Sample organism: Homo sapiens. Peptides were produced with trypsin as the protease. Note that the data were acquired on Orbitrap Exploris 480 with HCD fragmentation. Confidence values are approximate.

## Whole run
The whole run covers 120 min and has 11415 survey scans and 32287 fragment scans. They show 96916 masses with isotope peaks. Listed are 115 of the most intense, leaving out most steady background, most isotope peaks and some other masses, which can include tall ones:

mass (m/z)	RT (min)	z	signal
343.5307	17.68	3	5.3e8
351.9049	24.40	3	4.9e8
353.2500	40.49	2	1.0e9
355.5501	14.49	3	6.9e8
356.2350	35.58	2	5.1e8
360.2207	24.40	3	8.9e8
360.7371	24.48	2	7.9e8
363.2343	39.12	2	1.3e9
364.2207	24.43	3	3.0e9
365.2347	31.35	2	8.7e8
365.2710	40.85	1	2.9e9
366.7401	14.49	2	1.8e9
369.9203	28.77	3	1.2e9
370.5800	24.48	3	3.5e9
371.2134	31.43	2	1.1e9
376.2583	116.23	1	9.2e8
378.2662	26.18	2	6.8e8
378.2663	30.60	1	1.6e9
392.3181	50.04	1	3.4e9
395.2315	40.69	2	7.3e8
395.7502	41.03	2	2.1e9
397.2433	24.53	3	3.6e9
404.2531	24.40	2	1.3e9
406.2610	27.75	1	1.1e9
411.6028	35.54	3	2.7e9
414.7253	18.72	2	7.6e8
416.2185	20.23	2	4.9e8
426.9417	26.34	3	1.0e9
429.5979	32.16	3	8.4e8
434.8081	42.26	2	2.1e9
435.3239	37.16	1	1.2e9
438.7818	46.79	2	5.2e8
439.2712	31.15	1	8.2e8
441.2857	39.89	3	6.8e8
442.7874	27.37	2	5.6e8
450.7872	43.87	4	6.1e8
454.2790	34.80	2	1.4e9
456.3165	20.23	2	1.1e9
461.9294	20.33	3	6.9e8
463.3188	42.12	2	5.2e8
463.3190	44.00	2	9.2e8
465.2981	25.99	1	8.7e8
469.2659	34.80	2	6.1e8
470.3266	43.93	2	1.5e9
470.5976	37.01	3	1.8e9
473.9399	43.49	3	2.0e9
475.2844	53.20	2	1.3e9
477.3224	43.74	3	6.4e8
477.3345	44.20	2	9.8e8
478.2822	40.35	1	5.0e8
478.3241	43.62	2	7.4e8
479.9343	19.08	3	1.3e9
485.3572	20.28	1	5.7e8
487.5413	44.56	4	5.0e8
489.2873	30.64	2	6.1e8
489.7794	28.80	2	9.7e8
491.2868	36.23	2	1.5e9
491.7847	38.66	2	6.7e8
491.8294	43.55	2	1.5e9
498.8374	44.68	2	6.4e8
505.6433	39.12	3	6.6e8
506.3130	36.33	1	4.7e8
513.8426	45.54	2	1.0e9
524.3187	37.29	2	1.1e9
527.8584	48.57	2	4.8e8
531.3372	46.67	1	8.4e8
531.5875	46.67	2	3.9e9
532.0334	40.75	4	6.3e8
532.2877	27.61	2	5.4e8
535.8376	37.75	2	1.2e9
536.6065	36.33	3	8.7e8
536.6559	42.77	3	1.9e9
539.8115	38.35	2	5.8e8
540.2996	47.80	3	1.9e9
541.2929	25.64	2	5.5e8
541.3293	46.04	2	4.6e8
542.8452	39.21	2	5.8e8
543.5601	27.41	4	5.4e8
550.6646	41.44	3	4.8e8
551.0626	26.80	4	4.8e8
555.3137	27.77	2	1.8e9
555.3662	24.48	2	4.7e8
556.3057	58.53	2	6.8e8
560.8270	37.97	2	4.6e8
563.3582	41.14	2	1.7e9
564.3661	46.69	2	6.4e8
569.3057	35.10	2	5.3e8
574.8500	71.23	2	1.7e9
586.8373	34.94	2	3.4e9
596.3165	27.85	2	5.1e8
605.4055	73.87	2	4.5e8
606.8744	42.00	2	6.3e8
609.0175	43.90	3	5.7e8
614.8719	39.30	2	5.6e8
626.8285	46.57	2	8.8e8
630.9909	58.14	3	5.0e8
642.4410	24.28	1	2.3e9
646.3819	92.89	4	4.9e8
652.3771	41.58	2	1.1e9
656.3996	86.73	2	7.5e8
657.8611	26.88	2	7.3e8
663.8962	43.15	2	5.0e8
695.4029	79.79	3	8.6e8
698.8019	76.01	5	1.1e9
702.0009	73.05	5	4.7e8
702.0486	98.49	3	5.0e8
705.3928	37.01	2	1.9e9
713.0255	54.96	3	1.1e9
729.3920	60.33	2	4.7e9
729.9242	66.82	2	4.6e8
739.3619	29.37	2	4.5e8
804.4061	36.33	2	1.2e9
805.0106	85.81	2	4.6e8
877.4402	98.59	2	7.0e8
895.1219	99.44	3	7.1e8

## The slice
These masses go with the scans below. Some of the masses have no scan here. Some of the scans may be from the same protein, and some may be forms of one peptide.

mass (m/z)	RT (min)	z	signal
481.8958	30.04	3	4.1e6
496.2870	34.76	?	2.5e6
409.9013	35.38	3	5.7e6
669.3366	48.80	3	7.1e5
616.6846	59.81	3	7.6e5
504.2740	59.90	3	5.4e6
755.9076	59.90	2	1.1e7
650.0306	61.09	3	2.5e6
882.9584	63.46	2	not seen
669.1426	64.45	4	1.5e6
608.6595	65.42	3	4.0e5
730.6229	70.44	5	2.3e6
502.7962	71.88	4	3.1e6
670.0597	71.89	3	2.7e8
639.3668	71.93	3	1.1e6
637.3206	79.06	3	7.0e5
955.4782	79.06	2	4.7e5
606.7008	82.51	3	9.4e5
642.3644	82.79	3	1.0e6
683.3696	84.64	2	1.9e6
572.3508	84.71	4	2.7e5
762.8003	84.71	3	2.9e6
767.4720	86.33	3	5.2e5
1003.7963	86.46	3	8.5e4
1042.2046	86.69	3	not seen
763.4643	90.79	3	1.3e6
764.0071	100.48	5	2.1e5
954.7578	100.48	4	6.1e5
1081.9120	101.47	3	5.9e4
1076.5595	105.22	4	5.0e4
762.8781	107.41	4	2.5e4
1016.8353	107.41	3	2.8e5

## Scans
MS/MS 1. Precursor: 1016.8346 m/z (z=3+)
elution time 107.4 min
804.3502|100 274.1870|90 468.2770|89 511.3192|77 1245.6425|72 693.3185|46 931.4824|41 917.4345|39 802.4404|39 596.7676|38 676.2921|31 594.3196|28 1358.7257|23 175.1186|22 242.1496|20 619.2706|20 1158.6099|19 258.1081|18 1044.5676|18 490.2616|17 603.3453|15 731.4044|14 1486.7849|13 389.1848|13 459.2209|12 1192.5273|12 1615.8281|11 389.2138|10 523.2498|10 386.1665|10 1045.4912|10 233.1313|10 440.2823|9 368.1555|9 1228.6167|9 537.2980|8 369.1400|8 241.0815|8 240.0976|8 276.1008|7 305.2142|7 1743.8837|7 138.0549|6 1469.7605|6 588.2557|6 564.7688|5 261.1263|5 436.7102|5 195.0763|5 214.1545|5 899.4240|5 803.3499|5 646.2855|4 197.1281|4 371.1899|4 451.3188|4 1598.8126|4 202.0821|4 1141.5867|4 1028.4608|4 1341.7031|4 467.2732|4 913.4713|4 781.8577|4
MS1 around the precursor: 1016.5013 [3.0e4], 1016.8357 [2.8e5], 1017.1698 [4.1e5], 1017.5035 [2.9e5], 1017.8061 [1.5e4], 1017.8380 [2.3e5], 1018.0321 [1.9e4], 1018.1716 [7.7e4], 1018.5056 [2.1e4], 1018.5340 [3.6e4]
Identified fragments: y1 +R (175.1186), y2 +V (274.1870), y3 +D (389.2138), y4 +T (490.2616), y5 +I (603.3453), y6 +Q (731.4044), y7 +A (802.4404), y8 +E (931.4824), y9 +L (1044.5676), y10 +N (1158.6099), y11 +S (1245.6425), y12 +I (1358.7257), y13 +Q (1486.7849), y14 +E (1615.8281), y15 +Q (1743.8837), b1 +[+304.2071]-Y (468.2770), b2 +C[+47.9847] (619.2706), b3 +G (676.2921), b4 +Q (804.3502), b5 +L (917.4345), b6 +Q (1045.4912), b7 +M[+15.9949] (1192.5273), y8-H2O (913.4713), y10-NH3 (1141.5867), y11-NH3 (1228.6167), y12-NH3 (1341.7031), y13-NH3 (1469.7605), y14-NH3 (1598.8126), b5-H2O (899.4240), b6-NH3 (1028.4608), a1 (440.2823), int SN (202.0821), int QL-CO (214.1545), int M[+15.9949]I-CO (233.1313), int QE-H2O (240.0976), int QL (242.1496), int QE (258.1081), int M[+15.9949]I (261.1263), int QM[+15.9949] (276.1008), int QEQ-H2O (368.1555), int IQE (371.1899), int QEQ (386.1665), int LQM[+15.9949] (389.1848), intact tag (305.2142)
First choice: [+304.2071]-YC[+47.9847]GQLQM[+15.9949]IQEQISNLEAQITDVR, 0.90
Source protein: Keratin, type I cytoskeletal 9 (KRT9, P35527) (or a close relative), a common contaminant

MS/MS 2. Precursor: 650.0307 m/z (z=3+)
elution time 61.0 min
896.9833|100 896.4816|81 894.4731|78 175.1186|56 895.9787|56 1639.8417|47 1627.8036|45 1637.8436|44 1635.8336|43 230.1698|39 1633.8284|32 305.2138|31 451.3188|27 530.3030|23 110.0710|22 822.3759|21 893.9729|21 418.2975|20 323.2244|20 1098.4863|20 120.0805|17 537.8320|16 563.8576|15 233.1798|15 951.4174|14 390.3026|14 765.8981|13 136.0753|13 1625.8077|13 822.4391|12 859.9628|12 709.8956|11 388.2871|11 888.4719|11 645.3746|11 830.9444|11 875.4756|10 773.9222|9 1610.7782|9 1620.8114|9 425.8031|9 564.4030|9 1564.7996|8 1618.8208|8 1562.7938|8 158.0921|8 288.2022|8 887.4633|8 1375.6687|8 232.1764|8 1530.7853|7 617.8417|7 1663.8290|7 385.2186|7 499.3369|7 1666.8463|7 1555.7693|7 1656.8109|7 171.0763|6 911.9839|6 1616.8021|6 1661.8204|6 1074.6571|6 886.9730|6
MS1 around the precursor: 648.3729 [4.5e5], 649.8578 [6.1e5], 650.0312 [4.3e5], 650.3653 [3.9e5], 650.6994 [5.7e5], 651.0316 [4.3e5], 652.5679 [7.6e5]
Identified fragments: y1 +R (175.1186), y2 +L (288.2022), y4 +QN (530.3030), y6 +M[+31.9898]E (822.3759), y7 +E (951.4174), y8 +F (1098.4863), y9 +K[+304.2071] (1530.7853), y9++ (765.8981), b1 +[+304.2071]-I (418.2975), b2++ +K[+304.2071] (425.8031), b3++ +F (499.3369), b4++ +E (563.8576), b5++ +M[+31.9898] (645.3746), b6++ +E (709.8956), b7++ +Q (773.9222), b8++ +N (830.9444), y1-NH3 (158.0921), y3-NH3 (385.2186), b8-NH3++ (822.4391), a1 (390.3026), immonium F (120.0805), intact tag (305.2138)
First choice: [+304.2071]-IK[+304.2071]FEM[+31.9898]EQNLR, 0.90
Source protein: Keratin, type I cytoskeletal 9 (KRT9, P35527) (or a close relative), a common contaminant

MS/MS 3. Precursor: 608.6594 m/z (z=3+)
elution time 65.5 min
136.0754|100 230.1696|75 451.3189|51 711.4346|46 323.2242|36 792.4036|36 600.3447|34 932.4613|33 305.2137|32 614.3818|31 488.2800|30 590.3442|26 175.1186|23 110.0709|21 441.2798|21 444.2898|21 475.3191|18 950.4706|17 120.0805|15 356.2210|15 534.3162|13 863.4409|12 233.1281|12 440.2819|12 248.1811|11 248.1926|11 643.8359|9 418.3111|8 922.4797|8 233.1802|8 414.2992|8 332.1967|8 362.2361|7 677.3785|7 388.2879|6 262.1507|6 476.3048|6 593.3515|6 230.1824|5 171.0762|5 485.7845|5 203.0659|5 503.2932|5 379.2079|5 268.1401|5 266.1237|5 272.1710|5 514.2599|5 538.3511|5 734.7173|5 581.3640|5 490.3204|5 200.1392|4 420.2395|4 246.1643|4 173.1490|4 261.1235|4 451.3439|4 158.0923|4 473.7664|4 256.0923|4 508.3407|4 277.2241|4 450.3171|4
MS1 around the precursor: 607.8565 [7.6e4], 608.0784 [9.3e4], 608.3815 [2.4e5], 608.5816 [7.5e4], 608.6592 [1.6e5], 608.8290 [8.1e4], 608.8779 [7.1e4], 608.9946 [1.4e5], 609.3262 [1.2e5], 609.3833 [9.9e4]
Identified fragments: y1 +K[+304.2071] (451.3189), y2 +Y (614.3818), y3 +P (711.4346), y3++ (356.2210), b1 +[+304.2071]-G (362.2361), b2 +I (475.3191), b3 +D (590.3442), b4 +S (677.3785), b5 +D (792.4036), b6 +A (863.4409), b7 +S (950.4706), b7-H2O (932.4613), a7 (922.4797), int DS (203.0659), int YP-CO (233.1281), int YP (261.1235), immonium Y (136.0754), intact tag (305.2137)
First choice: [+304.2071]-GIDSDASYPYK[+304.2071], 0.99
Source protein: Cathepsin S (CTSS, P25774)

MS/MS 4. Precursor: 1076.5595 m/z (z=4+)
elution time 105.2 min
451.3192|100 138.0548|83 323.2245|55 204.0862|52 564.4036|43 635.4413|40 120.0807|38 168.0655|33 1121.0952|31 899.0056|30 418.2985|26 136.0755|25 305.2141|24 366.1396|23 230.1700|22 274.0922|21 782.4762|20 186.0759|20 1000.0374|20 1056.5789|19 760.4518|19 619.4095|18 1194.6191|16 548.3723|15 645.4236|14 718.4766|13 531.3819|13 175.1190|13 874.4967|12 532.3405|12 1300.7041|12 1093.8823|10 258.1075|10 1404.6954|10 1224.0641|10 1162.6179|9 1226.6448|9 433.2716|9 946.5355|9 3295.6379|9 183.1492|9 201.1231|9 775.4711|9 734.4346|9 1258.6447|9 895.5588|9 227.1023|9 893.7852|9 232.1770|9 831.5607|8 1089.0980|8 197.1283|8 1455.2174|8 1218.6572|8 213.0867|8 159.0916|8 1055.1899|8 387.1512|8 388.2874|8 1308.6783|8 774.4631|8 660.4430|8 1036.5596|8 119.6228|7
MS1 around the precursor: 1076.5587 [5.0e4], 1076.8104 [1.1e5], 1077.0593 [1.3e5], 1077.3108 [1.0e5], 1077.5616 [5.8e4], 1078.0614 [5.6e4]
Identified fragments: y1 +K[+304.2071] (451.3192), y2 +L (564.4036), y3 +A (635.4413), y4 +M[+15.9949] (782.4762), y5 +L (895.5588), b1 +[+304.2071]-Q (433.2716), b2 +V (532.3405), b3 +L (645.4236), b4 +D (760.4518), b5 +N (874.4967), b15++ (1194.6191), b16++ +Q (1258.6447), b18++ +YE (1404.6954), b19++ +T (1455.2174), y4-CH4SO (718.4766), y5-CH4SO (831.5607), int QEE (387.1512), immonium Y (136.0755), intact tag (305.2141)
First choice: [+304.2071]-QVLDNLTM[+31.9898]EK[+304.2071]SDLEMQYETLQEELM[+15.9949]ALK[+304.2071], 0.50; else [+304.2071]-QVLDNLTMEK[+304.2071]SDLEM[+31.9898]QYETLQEELM[+15.9949]ALK[+304.2071], 0.35
Source protein: Keratin, type I cytoskeletal 9 (KRT9, P35527) (or a close relative), a common contaminant

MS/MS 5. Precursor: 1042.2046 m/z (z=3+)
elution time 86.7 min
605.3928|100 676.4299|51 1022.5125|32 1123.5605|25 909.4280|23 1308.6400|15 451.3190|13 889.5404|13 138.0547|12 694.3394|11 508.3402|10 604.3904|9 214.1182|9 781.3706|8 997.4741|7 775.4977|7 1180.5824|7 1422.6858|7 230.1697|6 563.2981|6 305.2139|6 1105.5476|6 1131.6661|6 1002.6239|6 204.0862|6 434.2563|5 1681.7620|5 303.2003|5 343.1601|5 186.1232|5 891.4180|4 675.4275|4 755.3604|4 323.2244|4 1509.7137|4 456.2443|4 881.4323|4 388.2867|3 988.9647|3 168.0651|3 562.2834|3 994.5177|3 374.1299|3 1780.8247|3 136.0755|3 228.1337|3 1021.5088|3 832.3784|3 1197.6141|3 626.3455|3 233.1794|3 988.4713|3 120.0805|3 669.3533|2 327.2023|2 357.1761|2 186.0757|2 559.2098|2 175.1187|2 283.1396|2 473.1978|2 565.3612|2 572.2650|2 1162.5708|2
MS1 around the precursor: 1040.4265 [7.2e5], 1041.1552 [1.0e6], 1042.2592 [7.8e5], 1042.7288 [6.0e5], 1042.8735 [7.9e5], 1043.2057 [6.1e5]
Identified fragments: y1 +K[+304.2071] (451.3190), y2 +G (508.3402), y3 +P (605.3928), y3++ (303.2003), y4 +A (676.4299), y5 +V (775.4977), y6 +N (889.5404), y7 +I (1002.6239), y8 +E (1131.6661), b1 +[+304.2071]-E (434.2563), b2 +E (563.2981), b3 +M (694.3394), b4 +S (781.3706), b5 +Q (909.4280), b6 +L (1022.5125), b7 +T (1123.5605), b8 +G (1180.5824), b9 +Q (1308.6400), b10 +N (1422.6858), b11 +S (1509.7137), b13 +GD (1681.7620), b14 +V (1780.8247), b5-H2O (891.4180), b7-H2O (1105.5476), b8-H2O (1162.5708), a5 (881.4323), a6 (994.5177), int VN-CO (186.1232), int VN (214.1182), int IN (228.1337), int INV (327.2023), int NVE (343.1601), int EIN (357.1761), int NSGD (374.1299), int NVEI (456.2443), intact tag (305.2139)
First choice: [+304.2071]-EEMSQLTGQNSGDVNVEINVAPGK[+304.2071], 0.99
Source protein: Keratin, type I cytoskeletal 9 (KRT9, P35527) (or a close relative), a common contaminant

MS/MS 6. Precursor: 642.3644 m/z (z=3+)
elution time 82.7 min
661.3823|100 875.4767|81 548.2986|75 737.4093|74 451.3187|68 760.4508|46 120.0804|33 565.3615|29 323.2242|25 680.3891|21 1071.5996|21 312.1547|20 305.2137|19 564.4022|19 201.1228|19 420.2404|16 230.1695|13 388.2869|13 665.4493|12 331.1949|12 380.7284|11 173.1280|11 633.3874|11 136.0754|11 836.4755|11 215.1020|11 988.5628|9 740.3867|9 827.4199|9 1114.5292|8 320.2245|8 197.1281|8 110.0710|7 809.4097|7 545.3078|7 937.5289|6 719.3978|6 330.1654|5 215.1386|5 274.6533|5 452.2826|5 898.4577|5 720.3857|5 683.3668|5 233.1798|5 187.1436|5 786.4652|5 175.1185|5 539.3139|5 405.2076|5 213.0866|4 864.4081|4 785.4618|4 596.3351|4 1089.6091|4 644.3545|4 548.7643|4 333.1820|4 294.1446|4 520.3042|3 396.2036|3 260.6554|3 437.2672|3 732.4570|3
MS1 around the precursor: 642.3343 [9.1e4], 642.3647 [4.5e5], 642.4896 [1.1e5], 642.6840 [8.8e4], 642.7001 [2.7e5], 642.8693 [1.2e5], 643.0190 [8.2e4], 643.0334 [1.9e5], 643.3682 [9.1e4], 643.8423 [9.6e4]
Identified fragments: y1 +K[+304.2071] (451.3187), y2 +N (565.3615), y3 +N[+0.9840] (680.3891), y4 +G (737.4093), y5 +V (836.4755), y6 +T (937.5289), b1 +[+304.2071]-D (420.2404), b2 +Q (548.2986), b3 +I (661.3823), b4 +V (760.4508), b5 +D (875.4767), b6 +L (988.5628), b7 +T (1089.6091), y4-H2O (719.3978), y4-NH3 (720.3857), b3-NH3 (644.3545), b7-H2O (1071.5996), a2 (520.3042), a3 (633.3874), a4 (732.4570), int TV-CO (173.1280), int LT-CO (187.1436), int LT-H2O (197.1281), int TV (201.1228), int VD (215.1020), int LT (215.1386), int DLT-H2O (312.1547), int DLT (330.1654), intact tag (305.2137)
First choice: [+304.2071]-DQIVDLTVGN[+0.9840]NK[+304.2071], 0.95
Source protein: Keratin, type I cytoskeletal 9 (KRT9, P35527) (or a close relative), a common contaminant

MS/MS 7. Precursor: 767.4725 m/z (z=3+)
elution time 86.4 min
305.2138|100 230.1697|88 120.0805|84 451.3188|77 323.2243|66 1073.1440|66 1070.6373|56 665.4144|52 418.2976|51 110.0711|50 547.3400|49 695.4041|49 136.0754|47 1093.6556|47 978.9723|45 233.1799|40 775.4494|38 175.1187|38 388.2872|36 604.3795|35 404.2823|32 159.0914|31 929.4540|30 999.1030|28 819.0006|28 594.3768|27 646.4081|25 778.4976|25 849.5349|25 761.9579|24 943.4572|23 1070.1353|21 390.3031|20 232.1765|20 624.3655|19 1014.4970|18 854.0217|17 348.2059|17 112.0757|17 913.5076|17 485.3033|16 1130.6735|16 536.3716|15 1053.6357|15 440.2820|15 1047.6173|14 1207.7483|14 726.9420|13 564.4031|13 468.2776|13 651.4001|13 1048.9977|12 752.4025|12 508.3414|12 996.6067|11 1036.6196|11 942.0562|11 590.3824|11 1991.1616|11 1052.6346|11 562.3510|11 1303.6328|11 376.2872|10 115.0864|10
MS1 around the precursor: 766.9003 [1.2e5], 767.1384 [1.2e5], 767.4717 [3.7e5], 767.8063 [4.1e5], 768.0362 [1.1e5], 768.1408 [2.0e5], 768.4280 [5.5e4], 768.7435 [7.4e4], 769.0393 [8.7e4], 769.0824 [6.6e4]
Identified fragments: y2 +K[+304.2071]E[+14.0157] (594.3768), y3 +A (665.4144), y4 +I (778.4976), y5 +A (849.5349), y6 +F (996.6067), y7 +P (1093.6556), y11++ (942.0562), b1 +[+304.2071]-I (418.2976), b2 +E (547.3400), b3 +V (646.4081), b4 +E (775.4494), b5 +K[+304.2071] (1207.7483), b5++ (604.3795), b8++ +PFA (761.9579), b10++ +IA (854.0217), y9-H2O++ (819.0006), a1 (390.3031), immonium F (120.0805), intact tag (305.2138)
First choice: [+304.2071]-IEVEK[+304.2071]PFAIAK[+304.2071]E[+14.0157], 0.90
Source protein: Peptidyl-prolyl cis-trans isomerase B (PPIB, P23284)

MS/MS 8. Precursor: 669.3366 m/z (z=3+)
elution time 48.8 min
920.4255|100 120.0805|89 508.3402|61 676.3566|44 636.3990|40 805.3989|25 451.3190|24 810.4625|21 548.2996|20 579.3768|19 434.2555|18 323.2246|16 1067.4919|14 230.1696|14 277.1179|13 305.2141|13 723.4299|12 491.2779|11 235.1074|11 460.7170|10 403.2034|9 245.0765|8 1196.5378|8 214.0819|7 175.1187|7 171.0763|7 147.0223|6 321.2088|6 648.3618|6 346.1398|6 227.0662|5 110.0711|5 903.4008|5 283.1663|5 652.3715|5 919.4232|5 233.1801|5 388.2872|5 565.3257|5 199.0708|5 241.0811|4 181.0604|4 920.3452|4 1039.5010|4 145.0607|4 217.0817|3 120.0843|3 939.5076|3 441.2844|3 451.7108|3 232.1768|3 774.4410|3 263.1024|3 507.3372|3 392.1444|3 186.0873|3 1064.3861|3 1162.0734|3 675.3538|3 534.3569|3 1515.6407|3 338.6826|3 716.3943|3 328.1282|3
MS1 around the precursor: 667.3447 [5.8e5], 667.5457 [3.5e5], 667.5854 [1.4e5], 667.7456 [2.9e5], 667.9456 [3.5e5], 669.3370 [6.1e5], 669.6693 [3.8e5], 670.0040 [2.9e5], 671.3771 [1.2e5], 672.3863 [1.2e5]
Identified fragments: y1 +K[+304.2071] (451.3190), y2 +G (508.3402), y3 +A (579.3768), y4 +G (636.3990), y5 +S (723.4299), y6 +S (810.4625), y7 +E (939.5076), b1 +[+304.2071]-E (434.2555), b2 +G (491.2779), b3 +G (548.2996), b4 +Q (676.3566), b5 +E (805.3989), b6 +D (920.4255), b7 +F (1067.4919), b8 +E (1196.5378), b6-NH3 (903.4008), a4 (648.3618), a7 (1039.5010), int SG (145.0607), int GQ (186.0873), int ES-H2O (199.0708), int ES (217.0817), int ED-H2O (227.0662), int DF-CO (235.1074), int ED (245.0765), int DF (263.1024), int FE (277.1179), int EDF (392.1444), immonium F (120.0805), intact tag (305.2141)
First choice: [+304.2071]-EGGQEDFESSGAGK[+304.2071], 0.99
Source protein: Keratin, type I cytoskeletal 9 (KRT9, P35527) (or a close relative), a common contaminant

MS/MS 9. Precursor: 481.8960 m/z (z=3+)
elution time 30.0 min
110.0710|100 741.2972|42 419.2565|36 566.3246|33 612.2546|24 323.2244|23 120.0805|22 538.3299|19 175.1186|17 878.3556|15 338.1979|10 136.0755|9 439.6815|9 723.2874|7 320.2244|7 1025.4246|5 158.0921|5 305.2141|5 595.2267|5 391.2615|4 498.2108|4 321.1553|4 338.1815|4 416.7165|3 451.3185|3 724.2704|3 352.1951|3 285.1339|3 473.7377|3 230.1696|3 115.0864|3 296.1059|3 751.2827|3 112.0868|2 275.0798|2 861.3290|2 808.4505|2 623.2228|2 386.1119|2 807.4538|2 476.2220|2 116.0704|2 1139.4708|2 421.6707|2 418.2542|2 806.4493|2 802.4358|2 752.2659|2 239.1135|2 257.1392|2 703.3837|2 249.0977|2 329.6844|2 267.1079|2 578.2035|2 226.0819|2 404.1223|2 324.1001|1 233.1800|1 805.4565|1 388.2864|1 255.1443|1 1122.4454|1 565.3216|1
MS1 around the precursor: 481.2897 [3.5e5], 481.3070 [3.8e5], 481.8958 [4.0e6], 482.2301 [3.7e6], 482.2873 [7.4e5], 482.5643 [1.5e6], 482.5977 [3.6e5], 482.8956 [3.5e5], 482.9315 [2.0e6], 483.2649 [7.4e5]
Identified fragments: y1 +R (175.1186), y2 +Y (338.1815), y3 +C[+57.0215] (498.2108), y4 +N (612.2546), y5 +E (741.2972), y6 +H (878.3556), y6++ (439.6815), y7 +F (1025.4246), b1 +[+304.2071]-N (419.2565), b2 +F (566.3246), b3 +H (703.3837), b3++ (352.1951), b4++ +E (416.7165), b5++ +N (473.7377), y1-NH3 (158.0921), y2-NH3 (321.1553), y4-NH3 (595.2267), y5-H2O (723.2874), y5-NH3 (724.2704), y6-NH3 (861.3290), a1 (391.2615), a2 (538.3299), precursor-NH3+++ (476.2220), int HE-CO (239.1135), int HE-H2O (249.0977), int FH-CO (257.1392), int HE (267.1079), int NC[+57.0215] (275.0798), int FH (285.1339), int C[+57.0215]Y-CO (296.1059), int C[+57.0215]Y (324.1001), int ENC[+57.0215]-H2O (386.1119), int ENC[+57.0215] (404.1223), immonium H (110.0710), immonium R-NH3 (112.0868), immonium F (120.0805), immonium Y (136.0755), intact tag (305.2141)
First choice: [+304.2071]-NFHENC[+57.0215]YR, 0.99
Source protein: Filamin-binding LIM protein 1 (FBLIM1, Q8WUP2)

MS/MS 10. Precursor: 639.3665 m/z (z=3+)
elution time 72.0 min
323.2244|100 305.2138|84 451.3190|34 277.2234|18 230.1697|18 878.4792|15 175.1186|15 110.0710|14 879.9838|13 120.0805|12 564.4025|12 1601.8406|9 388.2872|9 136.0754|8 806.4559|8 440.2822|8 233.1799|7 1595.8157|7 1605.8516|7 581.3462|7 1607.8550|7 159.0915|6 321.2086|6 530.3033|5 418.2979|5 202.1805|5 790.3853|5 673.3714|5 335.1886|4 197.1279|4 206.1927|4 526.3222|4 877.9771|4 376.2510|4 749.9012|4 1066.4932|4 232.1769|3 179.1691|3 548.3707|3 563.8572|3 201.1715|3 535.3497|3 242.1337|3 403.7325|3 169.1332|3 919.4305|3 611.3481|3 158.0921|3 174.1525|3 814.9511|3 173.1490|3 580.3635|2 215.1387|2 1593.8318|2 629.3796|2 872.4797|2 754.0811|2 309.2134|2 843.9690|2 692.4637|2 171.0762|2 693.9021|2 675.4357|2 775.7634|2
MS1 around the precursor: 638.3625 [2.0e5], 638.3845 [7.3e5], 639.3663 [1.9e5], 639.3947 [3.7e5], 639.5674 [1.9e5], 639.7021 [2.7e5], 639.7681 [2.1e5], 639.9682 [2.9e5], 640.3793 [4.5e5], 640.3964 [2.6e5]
Compared with scan 2, this peptide measures about 31.99 Da lighter. The peaks in common include that scan's b1, b4++, y1 and y4. Moved by the same mass, divided by the ion's charge: that scan's b5++ to 629.3796, b6++ to 693.9021, b8++ to 814.9511, y6 to 790.3853, y7 to 919.4305.
Identified fragments: y1 +R (175.1186), y4 +QNL (530.3033), y6 +ME (790.3853), y7 +E (919.4305), y8 +F (1066.4932), y9++ +K[+304.2071] (749.9012), b1 +[+304.2071]-I (418.2979), b4++ +K[+304.2071]FE (563.8572), b5++ +M (629.3796), b6++ +E (693.9021), b8++ +QN (814.9511), y1-NH3 (158.0921), immonium F (120.0805), intact tag (305.2138)
First choice: [+304.2071]-IK[+304.2071]FEMEQNLR, 0.90
Source protein: Keratin, type I cytoskeletal 9 (KRT9, P35527) (or a close relative), a common contaminant

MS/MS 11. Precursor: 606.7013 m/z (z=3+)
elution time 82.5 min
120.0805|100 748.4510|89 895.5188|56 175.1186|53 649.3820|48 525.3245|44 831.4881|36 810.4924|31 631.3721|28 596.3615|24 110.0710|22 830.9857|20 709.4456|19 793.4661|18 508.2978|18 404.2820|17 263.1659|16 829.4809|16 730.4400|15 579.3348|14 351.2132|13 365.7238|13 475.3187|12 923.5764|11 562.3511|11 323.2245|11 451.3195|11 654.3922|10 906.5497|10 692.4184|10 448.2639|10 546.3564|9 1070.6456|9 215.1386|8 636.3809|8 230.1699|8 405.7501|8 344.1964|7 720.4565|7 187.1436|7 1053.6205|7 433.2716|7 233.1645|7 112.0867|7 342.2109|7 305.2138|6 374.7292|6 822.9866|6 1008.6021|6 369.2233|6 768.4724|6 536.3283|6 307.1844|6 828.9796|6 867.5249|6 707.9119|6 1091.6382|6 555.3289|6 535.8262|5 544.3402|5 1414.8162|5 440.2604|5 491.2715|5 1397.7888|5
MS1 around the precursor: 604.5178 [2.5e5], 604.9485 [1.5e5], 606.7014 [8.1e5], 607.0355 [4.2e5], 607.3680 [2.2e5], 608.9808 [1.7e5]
Identified fragments: y1 +R (175.1186), y4 +PPR (525.3245), y4++ (263.1659), y5 +A (596.3615), y6 +L (709.4456), y7 +T (810.4924), y7++ (405.7501), y8 +I (923.5764), y9 +F (1070.6456), y9++ (535.8262), y13 (1414.8162), y13++ (707.9119), b1 +[+304.2071]-V (404.2820), b2 +A (475.3187), b3 +S (562.3511), b4 +S (649.3820), b5 +V (748.4510), b6 +F (895.5188), b7 +I (1008.6021), y4-NH3 (508.2978), y5-NH3 (579.3348), y6-NH3 (692.4184), y7-NH3 (793.4661), y8-NH3 (906.5497), y9-NH3 (1053.6205), y13-NH3 (1397.7888), b3-H2O (544.3402), b4-H2O (631.3721), b5-H2O (730.4400), b8-H2O (1091.6382), a5 (720.4565), a6 (867.5249), int IT-CO (187.1436), int IT (215.1386), int PPR (351.2132), immonium R-NH3 (112.0867), immonium F (120.0805), intact tag (305.2138), y9++ isotope (536.3283)
First choice: [+304.2071]-VASSVFITLAPPRR, 0.99
Source protein: Filamin-binding LIM protein 1 (FBLIM1, Q8WUP2)

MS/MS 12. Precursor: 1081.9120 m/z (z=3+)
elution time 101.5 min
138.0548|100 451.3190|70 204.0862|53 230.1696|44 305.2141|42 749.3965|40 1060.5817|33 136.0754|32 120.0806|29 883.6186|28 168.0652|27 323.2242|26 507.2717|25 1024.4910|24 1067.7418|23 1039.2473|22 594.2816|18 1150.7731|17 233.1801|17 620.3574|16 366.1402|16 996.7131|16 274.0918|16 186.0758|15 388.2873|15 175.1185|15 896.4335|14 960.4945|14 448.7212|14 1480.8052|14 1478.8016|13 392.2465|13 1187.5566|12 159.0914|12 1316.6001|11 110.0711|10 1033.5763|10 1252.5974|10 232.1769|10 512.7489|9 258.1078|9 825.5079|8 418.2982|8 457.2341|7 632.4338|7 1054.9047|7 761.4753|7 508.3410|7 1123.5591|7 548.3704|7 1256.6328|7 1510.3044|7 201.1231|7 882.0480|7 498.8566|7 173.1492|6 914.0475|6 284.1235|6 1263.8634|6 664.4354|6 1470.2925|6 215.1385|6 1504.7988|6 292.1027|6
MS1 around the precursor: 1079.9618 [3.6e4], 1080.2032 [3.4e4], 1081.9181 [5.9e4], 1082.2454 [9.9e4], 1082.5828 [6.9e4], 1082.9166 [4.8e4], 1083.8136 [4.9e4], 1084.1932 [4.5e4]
Identified fragments: y1 +K[+304.2071] (451.3190), y2 +K[+304.2071] (883.6186), y3 +L (996.7131), y3++ (498.8566), y4 +A (1067.7418), y6++ +LM[+15.9949] (664.4354), y10++ (914.0475), b1 +[+304.2071]-S (392.2465), b2 +D (507.2717), b3 +L (620.3574), b4 +E (749.3965), b5 +M[+15.9949] (896.4335), b6 +Q (1024.4910), b7 +Y (1187.5566), b8 +E (1316.6001), y5-CH4SO (1150.7731), y6-CH4SO (1263.8634), y6-CH4SO++ (632.4338), y10-CH4SO++ (882.0480), b6-CH4SO (960.4945), b7-CH4SO (1123.5591), b8-CH4SO (1252.5974), precursor-CH4SO+++ (1060.5817), immonium Y (136.0754), intact tag (305.2141)
First choice: [+304.2071]-SDLEM[+15.9949]QYETLQEELM[+15.9949]ALK[+304.2071]K[+304.2071], 0.99
Source protein: Keratin, type I cytoskeletal 9 (KRT9, P35527) (or a close relative), a common contaminant

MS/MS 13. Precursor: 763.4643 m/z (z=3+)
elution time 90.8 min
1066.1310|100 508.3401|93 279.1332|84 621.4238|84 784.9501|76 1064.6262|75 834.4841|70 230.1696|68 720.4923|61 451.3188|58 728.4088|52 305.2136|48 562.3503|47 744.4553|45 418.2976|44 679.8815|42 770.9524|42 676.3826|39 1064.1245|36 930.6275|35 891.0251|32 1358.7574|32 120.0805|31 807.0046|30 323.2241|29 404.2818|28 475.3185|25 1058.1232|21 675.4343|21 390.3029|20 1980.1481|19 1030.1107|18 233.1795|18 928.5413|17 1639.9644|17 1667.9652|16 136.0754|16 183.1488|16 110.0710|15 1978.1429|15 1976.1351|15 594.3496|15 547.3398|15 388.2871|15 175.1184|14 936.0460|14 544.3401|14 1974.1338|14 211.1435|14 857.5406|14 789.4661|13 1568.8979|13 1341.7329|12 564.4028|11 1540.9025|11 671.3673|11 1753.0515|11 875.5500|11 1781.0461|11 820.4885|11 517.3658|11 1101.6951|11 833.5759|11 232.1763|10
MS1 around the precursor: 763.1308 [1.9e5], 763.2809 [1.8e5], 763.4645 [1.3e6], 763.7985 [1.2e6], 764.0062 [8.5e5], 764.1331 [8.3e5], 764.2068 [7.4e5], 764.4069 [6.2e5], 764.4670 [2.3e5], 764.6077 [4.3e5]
Identified fragments: y1 +K[+304.2071] (451.3188), y2 +G (508.3401), y3 +L (621.4238), y4 +V (720.4923), y5 +I (833.5759), y6 +P (930.6275), y8 +GN (1101.6951), y12++ (807.0046), y14++ +EE (936.0460), b1 +[+304.2071]-I (418.2976), b2 +E (547.3398), b3 +E (676.3826), b4 +I (789.4661), b7++ +RLE (594.3496), b9 +GN (1358.7574), b9++ (679.8815), b10++ +P (728.4088), b11 +I (1568.8979), b11++ (784.9501), b12 +V (1667.9652), b12++ (834.4841), b13 +L (1781.0461), b13++ (891.0251), b5-NH3 (928.5413), b9-NH3 (1341.7329), b9-NH3++ (671.3673), a1 (390.3029), a11 (1540.9025), a12 (1639.9644), a13 (1753.0515), int PI-CO (183.1488), int PI (211.1435), intact tag (305.2136)
First choice: [+304.2071]-IEEIRLEGNPIVLGK[+304.2071], 0.99
Source protein: Mimecan (OGN, P20774)

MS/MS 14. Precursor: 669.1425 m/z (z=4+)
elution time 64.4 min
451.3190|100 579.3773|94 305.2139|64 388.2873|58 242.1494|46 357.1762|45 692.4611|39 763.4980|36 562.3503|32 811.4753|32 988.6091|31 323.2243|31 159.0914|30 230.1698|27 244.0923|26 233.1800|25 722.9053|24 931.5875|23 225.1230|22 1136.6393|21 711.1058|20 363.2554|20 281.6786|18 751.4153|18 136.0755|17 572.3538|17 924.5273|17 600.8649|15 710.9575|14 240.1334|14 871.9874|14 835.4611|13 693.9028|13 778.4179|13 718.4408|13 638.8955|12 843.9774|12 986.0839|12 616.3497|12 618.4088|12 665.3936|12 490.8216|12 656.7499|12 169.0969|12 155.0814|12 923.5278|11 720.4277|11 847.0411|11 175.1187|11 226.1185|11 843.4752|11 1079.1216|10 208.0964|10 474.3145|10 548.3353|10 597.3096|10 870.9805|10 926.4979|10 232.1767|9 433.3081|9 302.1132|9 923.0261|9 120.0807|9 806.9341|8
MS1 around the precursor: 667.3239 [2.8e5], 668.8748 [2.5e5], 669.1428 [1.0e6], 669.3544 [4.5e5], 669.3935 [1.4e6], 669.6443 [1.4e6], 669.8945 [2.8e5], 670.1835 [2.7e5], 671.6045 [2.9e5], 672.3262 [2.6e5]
Identified fragments: y1 +K[+304.2071] (451.3190), y2 +Q (579.3773), y3 +I (692.4611), y4 +A (763.4980), y6 +PA (931.5875), y7 +G (988.6091), y8++ +K[+304.2071] (710.9575), y9+++ +K[+304.2071] (618.4088), y10+++ +D (656.7499), y11+++ +Y (711.1058), y13+++ +DW (811.4753), b2 +IQ (242.1494), b3 +D (357.1762), b8++ (843.4752), b9++ +G (871.9874), y1-H2O (433.3081), y2-NH3 (562.3503), y2-NH3++ (281.6786), b2-NH3 (225.1230), int GP (155.0814), int PA (169.0969), int GPA (226.1185), int PAA (240.1334), int QD (244.0923), int DW (302.1132), int DK[+304.2071] (548.3353), immonium Y (136.0755), immonium W (159.0914), intact tag (305.2139), b8++ isotope (843.9774)
First choice: IQDWYDK[+304.2071]K[+304.2071]GPAAIQK[+304.2071], 0.99
Source protein: Keratin, type I cytoskeletal 9 (KRT9, P35527) (or a close relative), a common contaminant

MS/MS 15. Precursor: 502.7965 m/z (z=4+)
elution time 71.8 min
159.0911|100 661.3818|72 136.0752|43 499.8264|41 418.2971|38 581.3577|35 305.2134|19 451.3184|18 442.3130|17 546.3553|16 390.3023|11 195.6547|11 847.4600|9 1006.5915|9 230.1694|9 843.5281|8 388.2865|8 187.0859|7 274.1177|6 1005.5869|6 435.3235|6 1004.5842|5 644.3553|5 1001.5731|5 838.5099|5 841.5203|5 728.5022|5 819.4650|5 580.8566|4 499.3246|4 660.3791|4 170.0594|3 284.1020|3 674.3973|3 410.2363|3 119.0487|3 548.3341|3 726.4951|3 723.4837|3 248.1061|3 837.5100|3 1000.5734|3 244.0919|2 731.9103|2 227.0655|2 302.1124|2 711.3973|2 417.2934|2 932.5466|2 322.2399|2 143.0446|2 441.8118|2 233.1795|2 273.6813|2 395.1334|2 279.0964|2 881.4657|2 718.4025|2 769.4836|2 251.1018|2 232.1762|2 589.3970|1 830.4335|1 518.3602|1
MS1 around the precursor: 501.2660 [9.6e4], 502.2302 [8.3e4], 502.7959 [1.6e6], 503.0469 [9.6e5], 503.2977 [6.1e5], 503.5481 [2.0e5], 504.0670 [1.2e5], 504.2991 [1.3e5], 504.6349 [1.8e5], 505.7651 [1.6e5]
Identified fragments: y1 +K[+304.2071] (451.3184), y2++ +K[+304.2071] (442.3130), y3++ +D (499.8264), y4++ +Y (581.3577), y5++ +W (674.3973), y6++ +D (731.9103), b1 +[+304.2071]-I (418.2971), b2 +Q (546.3553), b3 +D (661.3818), b4 +W (847.4600), b3-NH3 (644.3553), b4-NH3 (830.4335), a1 (390.3023), a2 (518.3602), a4 (819.4650), precursor++ (1004.5842), int QD (244.0919), int YD-CO (251.1018), int DW-CO (274.1177), int YD (279.0964), int DW (302.1124), int DK[+304.2071] (548.3341), int YDK[+304.2071] (711.3973), immonium Y (136.0752), immonium W (159.0911), intact tag (305.2134)
First choice: [+304.2071]-IQDWYDK[+304.2071]K[+304.2071], 0.99
Source protein: Keratin, type I cytoskeletal 9 (KRT9, P35527) (or a close relative), a common contaminant

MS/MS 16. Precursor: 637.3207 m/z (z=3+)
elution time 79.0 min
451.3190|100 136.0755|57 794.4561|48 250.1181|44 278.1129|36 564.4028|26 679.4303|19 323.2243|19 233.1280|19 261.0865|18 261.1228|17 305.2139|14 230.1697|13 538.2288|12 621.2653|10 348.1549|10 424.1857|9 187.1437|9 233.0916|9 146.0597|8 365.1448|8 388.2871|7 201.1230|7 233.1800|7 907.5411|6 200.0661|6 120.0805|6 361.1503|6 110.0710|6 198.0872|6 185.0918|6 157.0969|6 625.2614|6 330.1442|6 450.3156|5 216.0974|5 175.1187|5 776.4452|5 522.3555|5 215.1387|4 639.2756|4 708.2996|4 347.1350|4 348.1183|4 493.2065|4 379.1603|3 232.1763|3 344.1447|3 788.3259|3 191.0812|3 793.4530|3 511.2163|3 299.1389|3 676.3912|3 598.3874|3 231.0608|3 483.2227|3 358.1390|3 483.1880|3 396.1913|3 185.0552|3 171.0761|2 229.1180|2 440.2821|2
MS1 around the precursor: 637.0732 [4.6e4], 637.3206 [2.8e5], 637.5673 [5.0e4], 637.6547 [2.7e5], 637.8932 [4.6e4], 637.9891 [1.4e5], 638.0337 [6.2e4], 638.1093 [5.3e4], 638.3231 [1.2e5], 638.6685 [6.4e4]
Identified fragments: y1 +K[+304.2071] (451.3190), y2 +L (564.4028), y3 +D (679.4303), y4 +D (794.4561), y5 +I (907.5411), b2 +NY (278.1129), b3 +S (365.1448), b5 +PY (625.2614), b6 +Y (788.3259), y4-H2O (776.4452), b2-NH3 (261.0865), b3-H2O (347.1350), b3-NH3 (348.1183), a2 (250.1181), int SP-CO (157.0969), int SP (185.0918), int TI-CO (187.1437), int NT-H2O (198.0872), int ID-CO (201.1230), int TI (215.1387), int NT (216.0974), int ID (229.1180), int DD (231.0608), int PY-CO (233.1280), int PY (261.1228), int YSP-H2O (330.1442), int IDD (344.1447), int YSP (348.1549), int YNT-H2O (361.1503), int YNT (379.1603), int PYY (424.1857), int YSPY (511.2163), int PYYN (538.2288), int PYYNT (639.2756), immonium Y (136.0755), intact tag (305.2139)
First choice: NYSPYYNTIDDLK[+304.2071], 0.99
Source protein: Keratin, type I cytoskeletal 9 (KRT9, P35527) (or a close relative), a common contaminant

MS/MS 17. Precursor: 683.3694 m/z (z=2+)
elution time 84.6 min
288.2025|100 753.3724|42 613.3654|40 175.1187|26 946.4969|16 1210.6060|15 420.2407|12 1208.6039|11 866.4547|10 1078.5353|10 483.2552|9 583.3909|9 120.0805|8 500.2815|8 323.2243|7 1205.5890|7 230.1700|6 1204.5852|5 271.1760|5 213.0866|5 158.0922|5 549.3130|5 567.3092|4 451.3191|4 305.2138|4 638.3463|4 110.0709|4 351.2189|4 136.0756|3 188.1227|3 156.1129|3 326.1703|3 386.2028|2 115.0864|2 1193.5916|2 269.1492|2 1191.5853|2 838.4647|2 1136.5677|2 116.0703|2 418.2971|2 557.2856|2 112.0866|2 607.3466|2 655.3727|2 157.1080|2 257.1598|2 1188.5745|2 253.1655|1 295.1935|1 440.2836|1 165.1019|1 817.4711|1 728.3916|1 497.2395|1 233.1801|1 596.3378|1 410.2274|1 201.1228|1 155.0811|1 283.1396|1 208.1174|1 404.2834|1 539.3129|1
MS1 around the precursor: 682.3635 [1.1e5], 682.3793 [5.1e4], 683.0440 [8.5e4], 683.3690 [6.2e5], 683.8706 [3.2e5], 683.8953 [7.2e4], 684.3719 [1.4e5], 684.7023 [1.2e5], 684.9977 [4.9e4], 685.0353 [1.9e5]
Identified fragments: y1 +R (175.1187), y2 +L (288.2025), y4 +PN[+0.9840] (500.2815), y5 +I (613.3654), y6 +D (728.3916), y8 +FA (946.4969), b1 +[+304.2071]-D (420.2407), b2 +F (567.3092), b3 +A (638.3463), b4 +D (753.3724), b5 +I (866.4547), b7 +PN[+0.9840] (1078.5353), y1-H2O (157.1080), y1-NH3 (158.0922), y2-NH3 (271.1760), y3-NH3 (386.2028), y4-NH3 (483.2552), y5-NH3 (596.3378), a2 (539.3129), a5 (838.4647), int PN[+0.9840] (213.0866), int DIP (326.1703), immonium R-NH3 (112.0866), immonium F (120.0805), intact tag (305.2138)
First choice: [+304.2071]-DFADIPN[+0.9840]LR, 0.99
Source protein: Mimecan (OGN, P20774)

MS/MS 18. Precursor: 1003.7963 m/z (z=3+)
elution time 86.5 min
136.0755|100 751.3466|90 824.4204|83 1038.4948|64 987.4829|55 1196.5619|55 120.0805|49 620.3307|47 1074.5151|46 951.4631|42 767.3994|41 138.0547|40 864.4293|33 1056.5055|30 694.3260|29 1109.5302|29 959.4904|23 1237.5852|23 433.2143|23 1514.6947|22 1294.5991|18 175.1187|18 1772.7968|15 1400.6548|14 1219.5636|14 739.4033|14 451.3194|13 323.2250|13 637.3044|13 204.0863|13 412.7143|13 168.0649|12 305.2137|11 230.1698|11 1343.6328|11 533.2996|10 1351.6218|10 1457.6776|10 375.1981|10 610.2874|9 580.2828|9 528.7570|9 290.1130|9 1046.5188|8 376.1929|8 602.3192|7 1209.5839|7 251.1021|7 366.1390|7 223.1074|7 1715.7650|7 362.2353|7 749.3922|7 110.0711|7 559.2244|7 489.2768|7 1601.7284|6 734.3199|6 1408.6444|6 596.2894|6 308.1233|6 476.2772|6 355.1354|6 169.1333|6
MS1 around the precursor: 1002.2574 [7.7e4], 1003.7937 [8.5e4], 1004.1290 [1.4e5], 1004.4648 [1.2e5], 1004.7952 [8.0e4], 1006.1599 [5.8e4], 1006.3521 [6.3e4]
Identified fragments: y1 +R (175.1187), y4 +GGS (376.1929), y5 +G (433.2143), y6 +F (580.2828), y7 +G (637.3044), y8 +G (694.3260), y9 +G (751.3466), y10 +L (864.4293), y11 +S (951.4631), y12 +S (1038.4948), y13 +A (1109.5302), y14 +S (1196.5619), y15 +F (1343.6328), y16 +G (1400.6548), y17 +G (1457.6776), y18 +G (1514.6947), y19 +S (1601.7284), y21 +GG (1715.7650), y22 +G (1772.7968), b1 +[+304.2071]-G (362.2353), b3 +GG (476.2772), b4 +G (533.2996), b5 +S (620.3307), b6 +F (767.3994), b7 +G (824.4204), b8 +Y (987.4829), b9 +S (1074.5151), b10 +Y (1237.5852), b11 +G (1294.5991), b12 +G (1351.6218), b13 +G (1408.6444), y9-NH3 (734.3199), b5-H2O (602.3192), b6-H2O (749.3922), b9-H2O (1056.5055), b10-H2O (1219.5636), a6 (739.4033), a8 (959.4904), a9 (1046.5188), a10 (1209.5839), int YS-CO (223.1074), int YS (251.1021), int GYS-H2O (290.1130), int GYS (308.1233), immonium F (120.0805), immonium Y (136.0755), intact tag (305.2137)
First choice: [+304.2071]-GGGGSFGYSYGGGSGGGFSASSLGGGFGGGSR, 0.99
Source protein: Keratin, type I cytoskeletal 9 (KRT9, P35527) (or a close relative), a common contaminant

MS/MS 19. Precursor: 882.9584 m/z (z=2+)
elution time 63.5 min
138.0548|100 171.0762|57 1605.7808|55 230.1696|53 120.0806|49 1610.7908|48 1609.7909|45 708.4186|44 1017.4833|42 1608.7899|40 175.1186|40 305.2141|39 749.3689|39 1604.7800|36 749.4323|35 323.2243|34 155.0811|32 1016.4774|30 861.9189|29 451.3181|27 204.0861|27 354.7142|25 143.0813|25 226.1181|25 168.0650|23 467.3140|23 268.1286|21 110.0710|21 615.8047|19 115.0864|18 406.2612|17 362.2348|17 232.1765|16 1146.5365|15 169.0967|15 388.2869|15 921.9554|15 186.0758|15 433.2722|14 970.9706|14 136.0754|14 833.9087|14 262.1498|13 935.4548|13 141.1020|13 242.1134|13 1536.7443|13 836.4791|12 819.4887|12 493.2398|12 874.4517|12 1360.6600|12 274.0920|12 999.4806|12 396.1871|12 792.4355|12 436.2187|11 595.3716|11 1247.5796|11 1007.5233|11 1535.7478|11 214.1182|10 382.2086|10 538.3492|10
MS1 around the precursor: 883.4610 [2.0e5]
Identified fragments: y1 +R (175.1186), y2 +S (262.1498), y9 (1016.4774), b1 +[+304.2071]-T (406.2612), b4 +LTE (749.4323), intact tag (305.2141)
First choice: [+304.2071]-TLTEPC[+57.0215]PLASESR, 0.55
Source protein: GPI-anchor transamidase component PIGT (PIGT, Q969N2), if the peptide is right

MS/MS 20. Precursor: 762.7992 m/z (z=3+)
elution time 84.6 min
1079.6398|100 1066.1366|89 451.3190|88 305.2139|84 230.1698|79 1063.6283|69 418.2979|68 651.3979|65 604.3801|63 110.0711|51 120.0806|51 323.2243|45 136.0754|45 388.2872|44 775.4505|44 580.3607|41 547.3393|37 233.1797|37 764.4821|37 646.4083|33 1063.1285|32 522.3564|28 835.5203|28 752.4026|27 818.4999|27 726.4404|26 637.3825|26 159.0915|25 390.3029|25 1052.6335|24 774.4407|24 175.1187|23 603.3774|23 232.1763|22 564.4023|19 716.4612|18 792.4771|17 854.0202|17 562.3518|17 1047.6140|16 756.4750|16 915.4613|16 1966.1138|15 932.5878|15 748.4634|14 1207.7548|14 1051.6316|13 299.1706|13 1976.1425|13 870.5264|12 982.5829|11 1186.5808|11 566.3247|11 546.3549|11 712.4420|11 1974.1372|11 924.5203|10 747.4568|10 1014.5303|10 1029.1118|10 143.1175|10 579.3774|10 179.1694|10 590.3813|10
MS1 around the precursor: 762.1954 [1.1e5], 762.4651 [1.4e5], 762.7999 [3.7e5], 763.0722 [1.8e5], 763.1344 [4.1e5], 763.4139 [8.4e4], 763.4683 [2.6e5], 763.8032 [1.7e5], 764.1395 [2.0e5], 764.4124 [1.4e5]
Compared with scan 7, the neutral mass is about 14.02 Da lighter. Shared peaks include scan 7's b1, b2, b3, b4, b5, b5++ and b10++. Moved by the same mass: scan 7's y2 to 580.3607, y3 to 651.3979, y4 to 764.4821, y5 to 835.5203, y6 to 982.5829.
Identified fragments: y2 +K[+304.2071]E (580.3607), y3 +A (651.3979), y4 +I (764.4821), y5 +A (835.5203), y6 +F (982.5829), y7 +P (1079.6398), y8++ +K[+304.2071] (756.4750), y10++ +VE (870.5264), b1 +[+304.2071]-I (418.2979), b2 +E (547.3393), b3 +V (646.4083), b4 +E (775.4505), b5 +K[+304.2071] (1207.7548), b5++ (604.3801), b7++ +PF (726.4404), b9++ +AI (818.4999), b10++ +A (854.0202), y2-H2O (562.3518), y4-NH3 (747.4568), a1 (390.3029), int K[+304.2071]PFA (748.4634), int PFAIAK[+304.2071] (932.5878), immonium F (120.0806), intact tag (305.2139)
First choice: [+304.2071]-IEVEK[+304.2071]PFAIAK[+304.2071]E, 0.99
Source protein: Peptidyl-prolyl cis-trans isomerase B (PPIB, P23284)

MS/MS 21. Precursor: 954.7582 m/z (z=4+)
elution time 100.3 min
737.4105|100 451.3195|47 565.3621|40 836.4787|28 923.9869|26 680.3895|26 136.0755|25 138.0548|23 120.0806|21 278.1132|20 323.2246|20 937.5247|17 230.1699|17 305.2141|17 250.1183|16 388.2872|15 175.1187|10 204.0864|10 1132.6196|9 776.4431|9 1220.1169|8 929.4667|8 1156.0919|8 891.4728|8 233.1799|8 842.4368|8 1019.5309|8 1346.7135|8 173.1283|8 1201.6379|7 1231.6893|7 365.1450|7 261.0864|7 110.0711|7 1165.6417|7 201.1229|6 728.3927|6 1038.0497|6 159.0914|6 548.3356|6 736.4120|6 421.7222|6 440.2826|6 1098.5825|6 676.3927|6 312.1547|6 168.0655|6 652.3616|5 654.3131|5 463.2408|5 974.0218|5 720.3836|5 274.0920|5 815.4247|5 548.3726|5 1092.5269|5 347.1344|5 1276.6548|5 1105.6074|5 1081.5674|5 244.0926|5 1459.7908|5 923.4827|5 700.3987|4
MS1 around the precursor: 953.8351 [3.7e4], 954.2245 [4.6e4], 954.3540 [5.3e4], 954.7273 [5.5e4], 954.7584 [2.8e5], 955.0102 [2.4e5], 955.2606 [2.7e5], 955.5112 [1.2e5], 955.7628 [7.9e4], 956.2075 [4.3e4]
Against scan 6, this peptide measures about 1890.93 Da heavier. Recurring here: that scan's y1, y2, y3, y4, y5 and y6.
Identified fragments: y1 +K[+304.2071] (451.3195), y2 +N (565.3621), y3 +N[+0.9840] (680.3895), y4 +G (737.4105), y5 +V (836.4787), y6 +T (937.5247), y8 +DL (1165.6417), b5 (929.4667), b6 +Y (1092.5269), b13++ (1098.5825), b14++ +D (1156.0919), b15++ +Q (1220.1169), b16++ +I (1276.6548), y2-NH3 (548.3356), y4-NH3 (720.3836), int TV-CO (173.1283), int TV (201.1229), int DQ (244.0926), int YN-CO (250.1183), int YN (278.1132), int K[+304.2071]DQ (676.3927), int DDLK[+304.2071] (776.4431), immonium Y (136.0755), intact tag (305.2141)
First choice: [+304.2071]-NYSPYYNTIDDLK[+304.2071]DQIVDLTVGN[+0.9840]NK[+304.2071], 0.95
Source protein: Keratin, type I cytoskeletal 9 (KRT9, P35527) (or a close relative), a common contaminant

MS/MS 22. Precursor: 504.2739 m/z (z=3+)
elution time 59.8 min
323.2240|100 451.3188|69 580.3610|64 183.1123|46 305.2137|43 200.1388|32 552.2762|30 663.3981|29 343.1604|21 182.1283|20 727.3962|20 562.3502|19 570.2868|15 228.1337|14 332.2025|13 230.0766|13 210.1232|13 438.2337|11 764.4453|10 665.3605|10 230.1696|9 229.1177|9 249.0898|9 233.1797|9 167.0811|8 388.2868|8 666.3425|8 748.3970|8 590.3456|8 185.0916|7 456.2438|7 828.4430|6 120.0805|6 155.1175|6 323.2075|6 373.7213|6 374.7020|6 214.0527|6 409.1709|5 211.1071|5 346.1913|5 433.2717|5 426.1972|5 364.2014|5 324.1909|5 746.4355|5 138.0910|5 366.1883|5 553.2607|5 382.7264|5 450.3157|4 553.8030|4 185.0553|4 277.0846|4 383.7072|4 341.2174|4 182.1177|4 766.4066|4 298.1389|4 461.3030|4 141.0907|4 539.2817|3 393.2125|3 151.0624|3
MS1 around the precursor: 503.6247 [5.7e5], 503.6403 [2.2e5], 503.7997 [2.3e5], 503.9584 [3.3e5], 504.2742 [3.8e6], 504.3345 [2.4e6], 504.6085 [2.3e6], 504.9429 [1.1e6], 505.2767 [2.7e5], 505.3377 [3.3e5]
Identified fragments: y1 +K[+304.2071] (451.3188), y2 +E (580.3610), y3 +M[+15.9949] (727.3962), y3++ (364.2014), y4 +T (828.4430), b2 +QV (228.1337), b3 +L (341.2174), b4 +D (456.2438), b5 +N (570.2868), y2-H2O (562.3502), y3-CH4SO (663.3981), y3-CH4SO++ (332.2025), y4-CH4SO (764.4453), b2-H2O (210.1232), b2-NH3 (211.1071), b3-H2O (323.2075), b3-NH3 (324.1909), b4-H2O (438.2337), b5-H2O (552.2762), b5-NH3 (553.2607), b6-H2O (665.3605), b6-NH3 (666.3425), b7-H2O (766.4066), a2 (200.1388), int LD (229.1177), int DN (230.0766), int TM[+15.9949] (249.0898), int M[+15.9949]E (277.0846), int LDN (343.1604), intact tag (305.2137)
First choice: QVLDNLTM[+15.9949]EK[+304.2071], 0.99
Source protein: Keratin, type I cytoskeletal 9 (KRT9, P35527) (or a close relative), a common contaminant

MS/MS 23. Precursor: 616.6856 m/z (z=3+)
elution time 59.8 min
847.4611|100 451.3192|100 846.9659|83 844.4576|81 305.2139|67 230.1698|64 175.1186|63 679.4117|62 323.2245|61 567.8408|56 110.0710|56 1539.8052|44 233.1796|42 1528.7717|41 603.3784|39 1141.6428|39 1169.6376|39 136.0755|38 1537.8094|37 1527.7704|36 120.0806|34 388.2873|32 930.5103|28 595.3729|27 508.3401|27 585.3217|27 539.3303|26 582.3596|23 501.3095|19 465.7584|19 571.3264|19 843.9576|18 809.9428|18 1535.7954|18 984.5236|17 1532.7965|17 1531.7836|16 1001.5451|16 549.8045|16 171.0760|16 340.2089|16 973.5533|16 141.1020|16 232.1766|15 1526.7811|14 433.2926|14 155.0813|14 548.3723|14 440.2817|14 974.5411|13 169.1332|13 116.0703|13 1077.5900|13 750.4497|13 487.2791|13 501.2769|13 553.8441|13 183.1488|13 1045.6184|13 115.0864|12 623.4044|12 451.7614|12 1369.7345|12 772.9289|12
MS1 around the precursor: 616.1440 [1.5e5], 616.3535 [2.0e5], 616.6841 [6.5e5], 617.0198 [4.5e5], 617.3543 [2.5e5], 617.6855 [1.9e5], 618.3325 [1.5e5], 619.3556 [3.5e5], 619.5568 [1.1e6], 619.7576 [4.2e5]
Identified fragments: y1 +K[+304.2071] (451.3192), y2 +M (582.3596), y3 +P (679.4117), y3++ (340.2089), y4 +A (750.4497), b5 (930.5103), b5++ (465.7584), b6 +A (1001.5451), b6++ (501.2769), b7++ +P (549.8045), b8 +A (1169.6376), b8++ (585.3217), b2-NH3 (501.3095), b6-NH3 (984.5236), a6 (973.5533), a8 (1141.6428), intact tag (305.2139)
First choice: [+304.2071]-GRPWEAPAPMK[+304.2071], 0.99
Source protein: Filamin-binding LIM protein 1 (FBLIM1, Q8WUP2)

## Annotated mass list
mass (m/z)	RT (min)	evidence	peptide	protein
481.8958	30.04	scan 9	[+304.2071]-NFHENC[+57.0215]YR	FBLIM1
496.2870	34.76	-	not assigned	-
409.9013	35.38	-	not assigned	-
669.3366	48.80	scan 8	[+304.2071]-EGGQEDFESSGAGK[+304.2071]	KRT9 (or a close relative), a contaminant
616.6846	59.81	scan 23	[+304.2071]-GRPWEAPAPMK[+304.2071]	FBLIM1
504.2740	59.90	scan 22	QVLDNLTM[+15.9949]EK[+304.2071]	KRT9 (or a close relative), a contaminant
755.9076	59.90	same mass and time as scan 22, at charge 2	QVLDNLTM[+15.9949]EK[+304.2071]	KRT9 (or a close relative), a contaminant
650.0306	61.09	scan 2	[+304.2071]-IK[+304.2071]FEM[+31.9898]EQNLR	KRT9 (or a close relative), a contaminant
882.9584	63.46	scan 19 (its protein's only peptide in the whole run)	[+304.2071]-TLTEPC[+57.0215]PLASESR (uncertain)	PIGT, if the peptide is right (rests on one peptide)
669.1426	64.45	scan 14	IQDWYDK[+304.2071]K[+304.2071]GPAAIQK[+304.2071]	KRT9 (or a close relative), a contaminant
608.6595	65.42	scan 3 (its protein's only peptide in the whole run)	[+304.2071]-GIDSDASYPYK[+304.2071]	CTSS (rests on one peptide)
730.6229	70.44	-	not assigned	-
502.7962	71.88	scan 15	[+304.2071]-IQDWYDK[+304.2071]K[+304.2071]	KRT9 (or a close relative), a contaminant
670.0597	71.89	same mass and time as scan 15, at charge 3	[+304.2071]-IQDWYDK[+304.2071]K[+304.2071]	KRT9 (or a close relative), a contaminant
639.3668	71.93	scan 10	[+304.2071]-IK[+304.2071]FEMEQNLR	KRT9 (or a close relative), a contaminant
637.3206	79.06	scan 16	NYSPYYNTIDDLK[+304.2071]	KRT9 (or a close relative), a contaminant
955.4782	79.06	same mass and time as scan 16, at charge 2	NYSPYYNTIDDLK[+304.2071]	KRT9 (or a close relative), a contaminant
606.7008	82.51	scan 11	[+304.2071]-VASSVFITLAPPRR	FBLIM1
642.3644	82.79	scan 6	[+304.2071]-DQIVDLTVGN[+0.9840]NK[+304.2071]	KRT9 (or a close relative), a contaminant
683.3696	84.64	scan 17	[+304.2071]-DFADIPN[+0.9840]LR	OGN
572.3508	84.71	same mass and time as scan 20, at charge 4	[+304.2071]-IEVEK[+304.2071]PFAIAK[+304.2071]E	PPIB
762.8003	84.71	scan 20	[+304.2071]-IEVEK[+304.2071]PFAIAK[+304.2071]E	PPIB
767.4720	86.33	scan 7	[+304.2071]-IEVEK[+304.2071]PFAIAK[+304.2071]E[+14.0157]	PPIB
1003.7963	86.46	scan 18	[+304.2071]-GGGGSFGYSYGGGSGGGFSASSLGGGFGGGSR	KRT9 (or a close relative), a contaminant
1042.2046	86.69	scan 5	[+304.2071]-EEMSQLTGQNSGDVNVEINVAPGK[+304.2071]	KRT9 (or a close relative), a contaminant
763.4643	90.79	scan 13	[+304.2071]-IEEIRLEGNPIVLGK[+304.2071]	OGN
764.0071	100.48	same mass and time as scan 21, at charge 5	[+304.2071]-NYSPYYNTIDDLK[+304.2071]DQIVDLTVGN[+0.9840]NK[+304.2071]	KRT9 (or a close relative), a contaminant
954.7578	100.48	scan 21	[+304.2071]-NYSPYYNTIDDLK[+304.2071]DQIVDLTVGN[+0.9840]NK[+304.2071]	KRT9 (or a close relative), a contaminant
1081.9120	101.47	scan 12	[+304.2071]-SDLEM[+15.9949]QYETLQEELM[+15.9949]ALK[+304.2071]K[+304.2071]	KRT9 (or a close relative), a contaminant
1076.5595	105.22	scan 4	[+304.2071]-QVLDNLTM[+31.9898]EK[+304.2071]SDLEMQYETLQEELM[+15.9949]ALK[+304.2071] (site uncertain)	KRT9 (or a close relative), a contaminant
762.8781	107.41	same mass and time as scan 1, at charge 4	[+304.2071]-YC[+47.9847]GQLQM[+15.9949]IQEQISNLEAQITDVR	KRT9 (or a close relative), a contaminant
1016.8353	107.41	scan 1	[+304.2071]-YC[+47.9847]GQLQM[+15.9949]IQEQISNLEAQITDVR	KRT9 (or a close relative), a contaminant

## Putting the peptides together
- Scans 1, 2, 4, 5, 6, 8, 10, 12, 14, 15, 16, 18, 21 and 22: 13 peptides of Keratin, type I cytoskeletal 9 (KRT9, P35527), a common contaminant. These scans cover residues 64-95, 185-224, 241-250, 262-290, 294-317, 405-427 and 459-472 of its 623 residues.
- Scans 9, 11 and 23: 3 peptides of Filamin-binding LIM protein 1 (FBLIM1, Q8WUP2). These scans cover residues 9-22, 40-50 and 327-334 of its 373 residues.
- Scans 13 and 17: 2 peptides of Mimecan (OGN, P20774). These scans cover residues 138-146 and 267-281 of its 298 residues.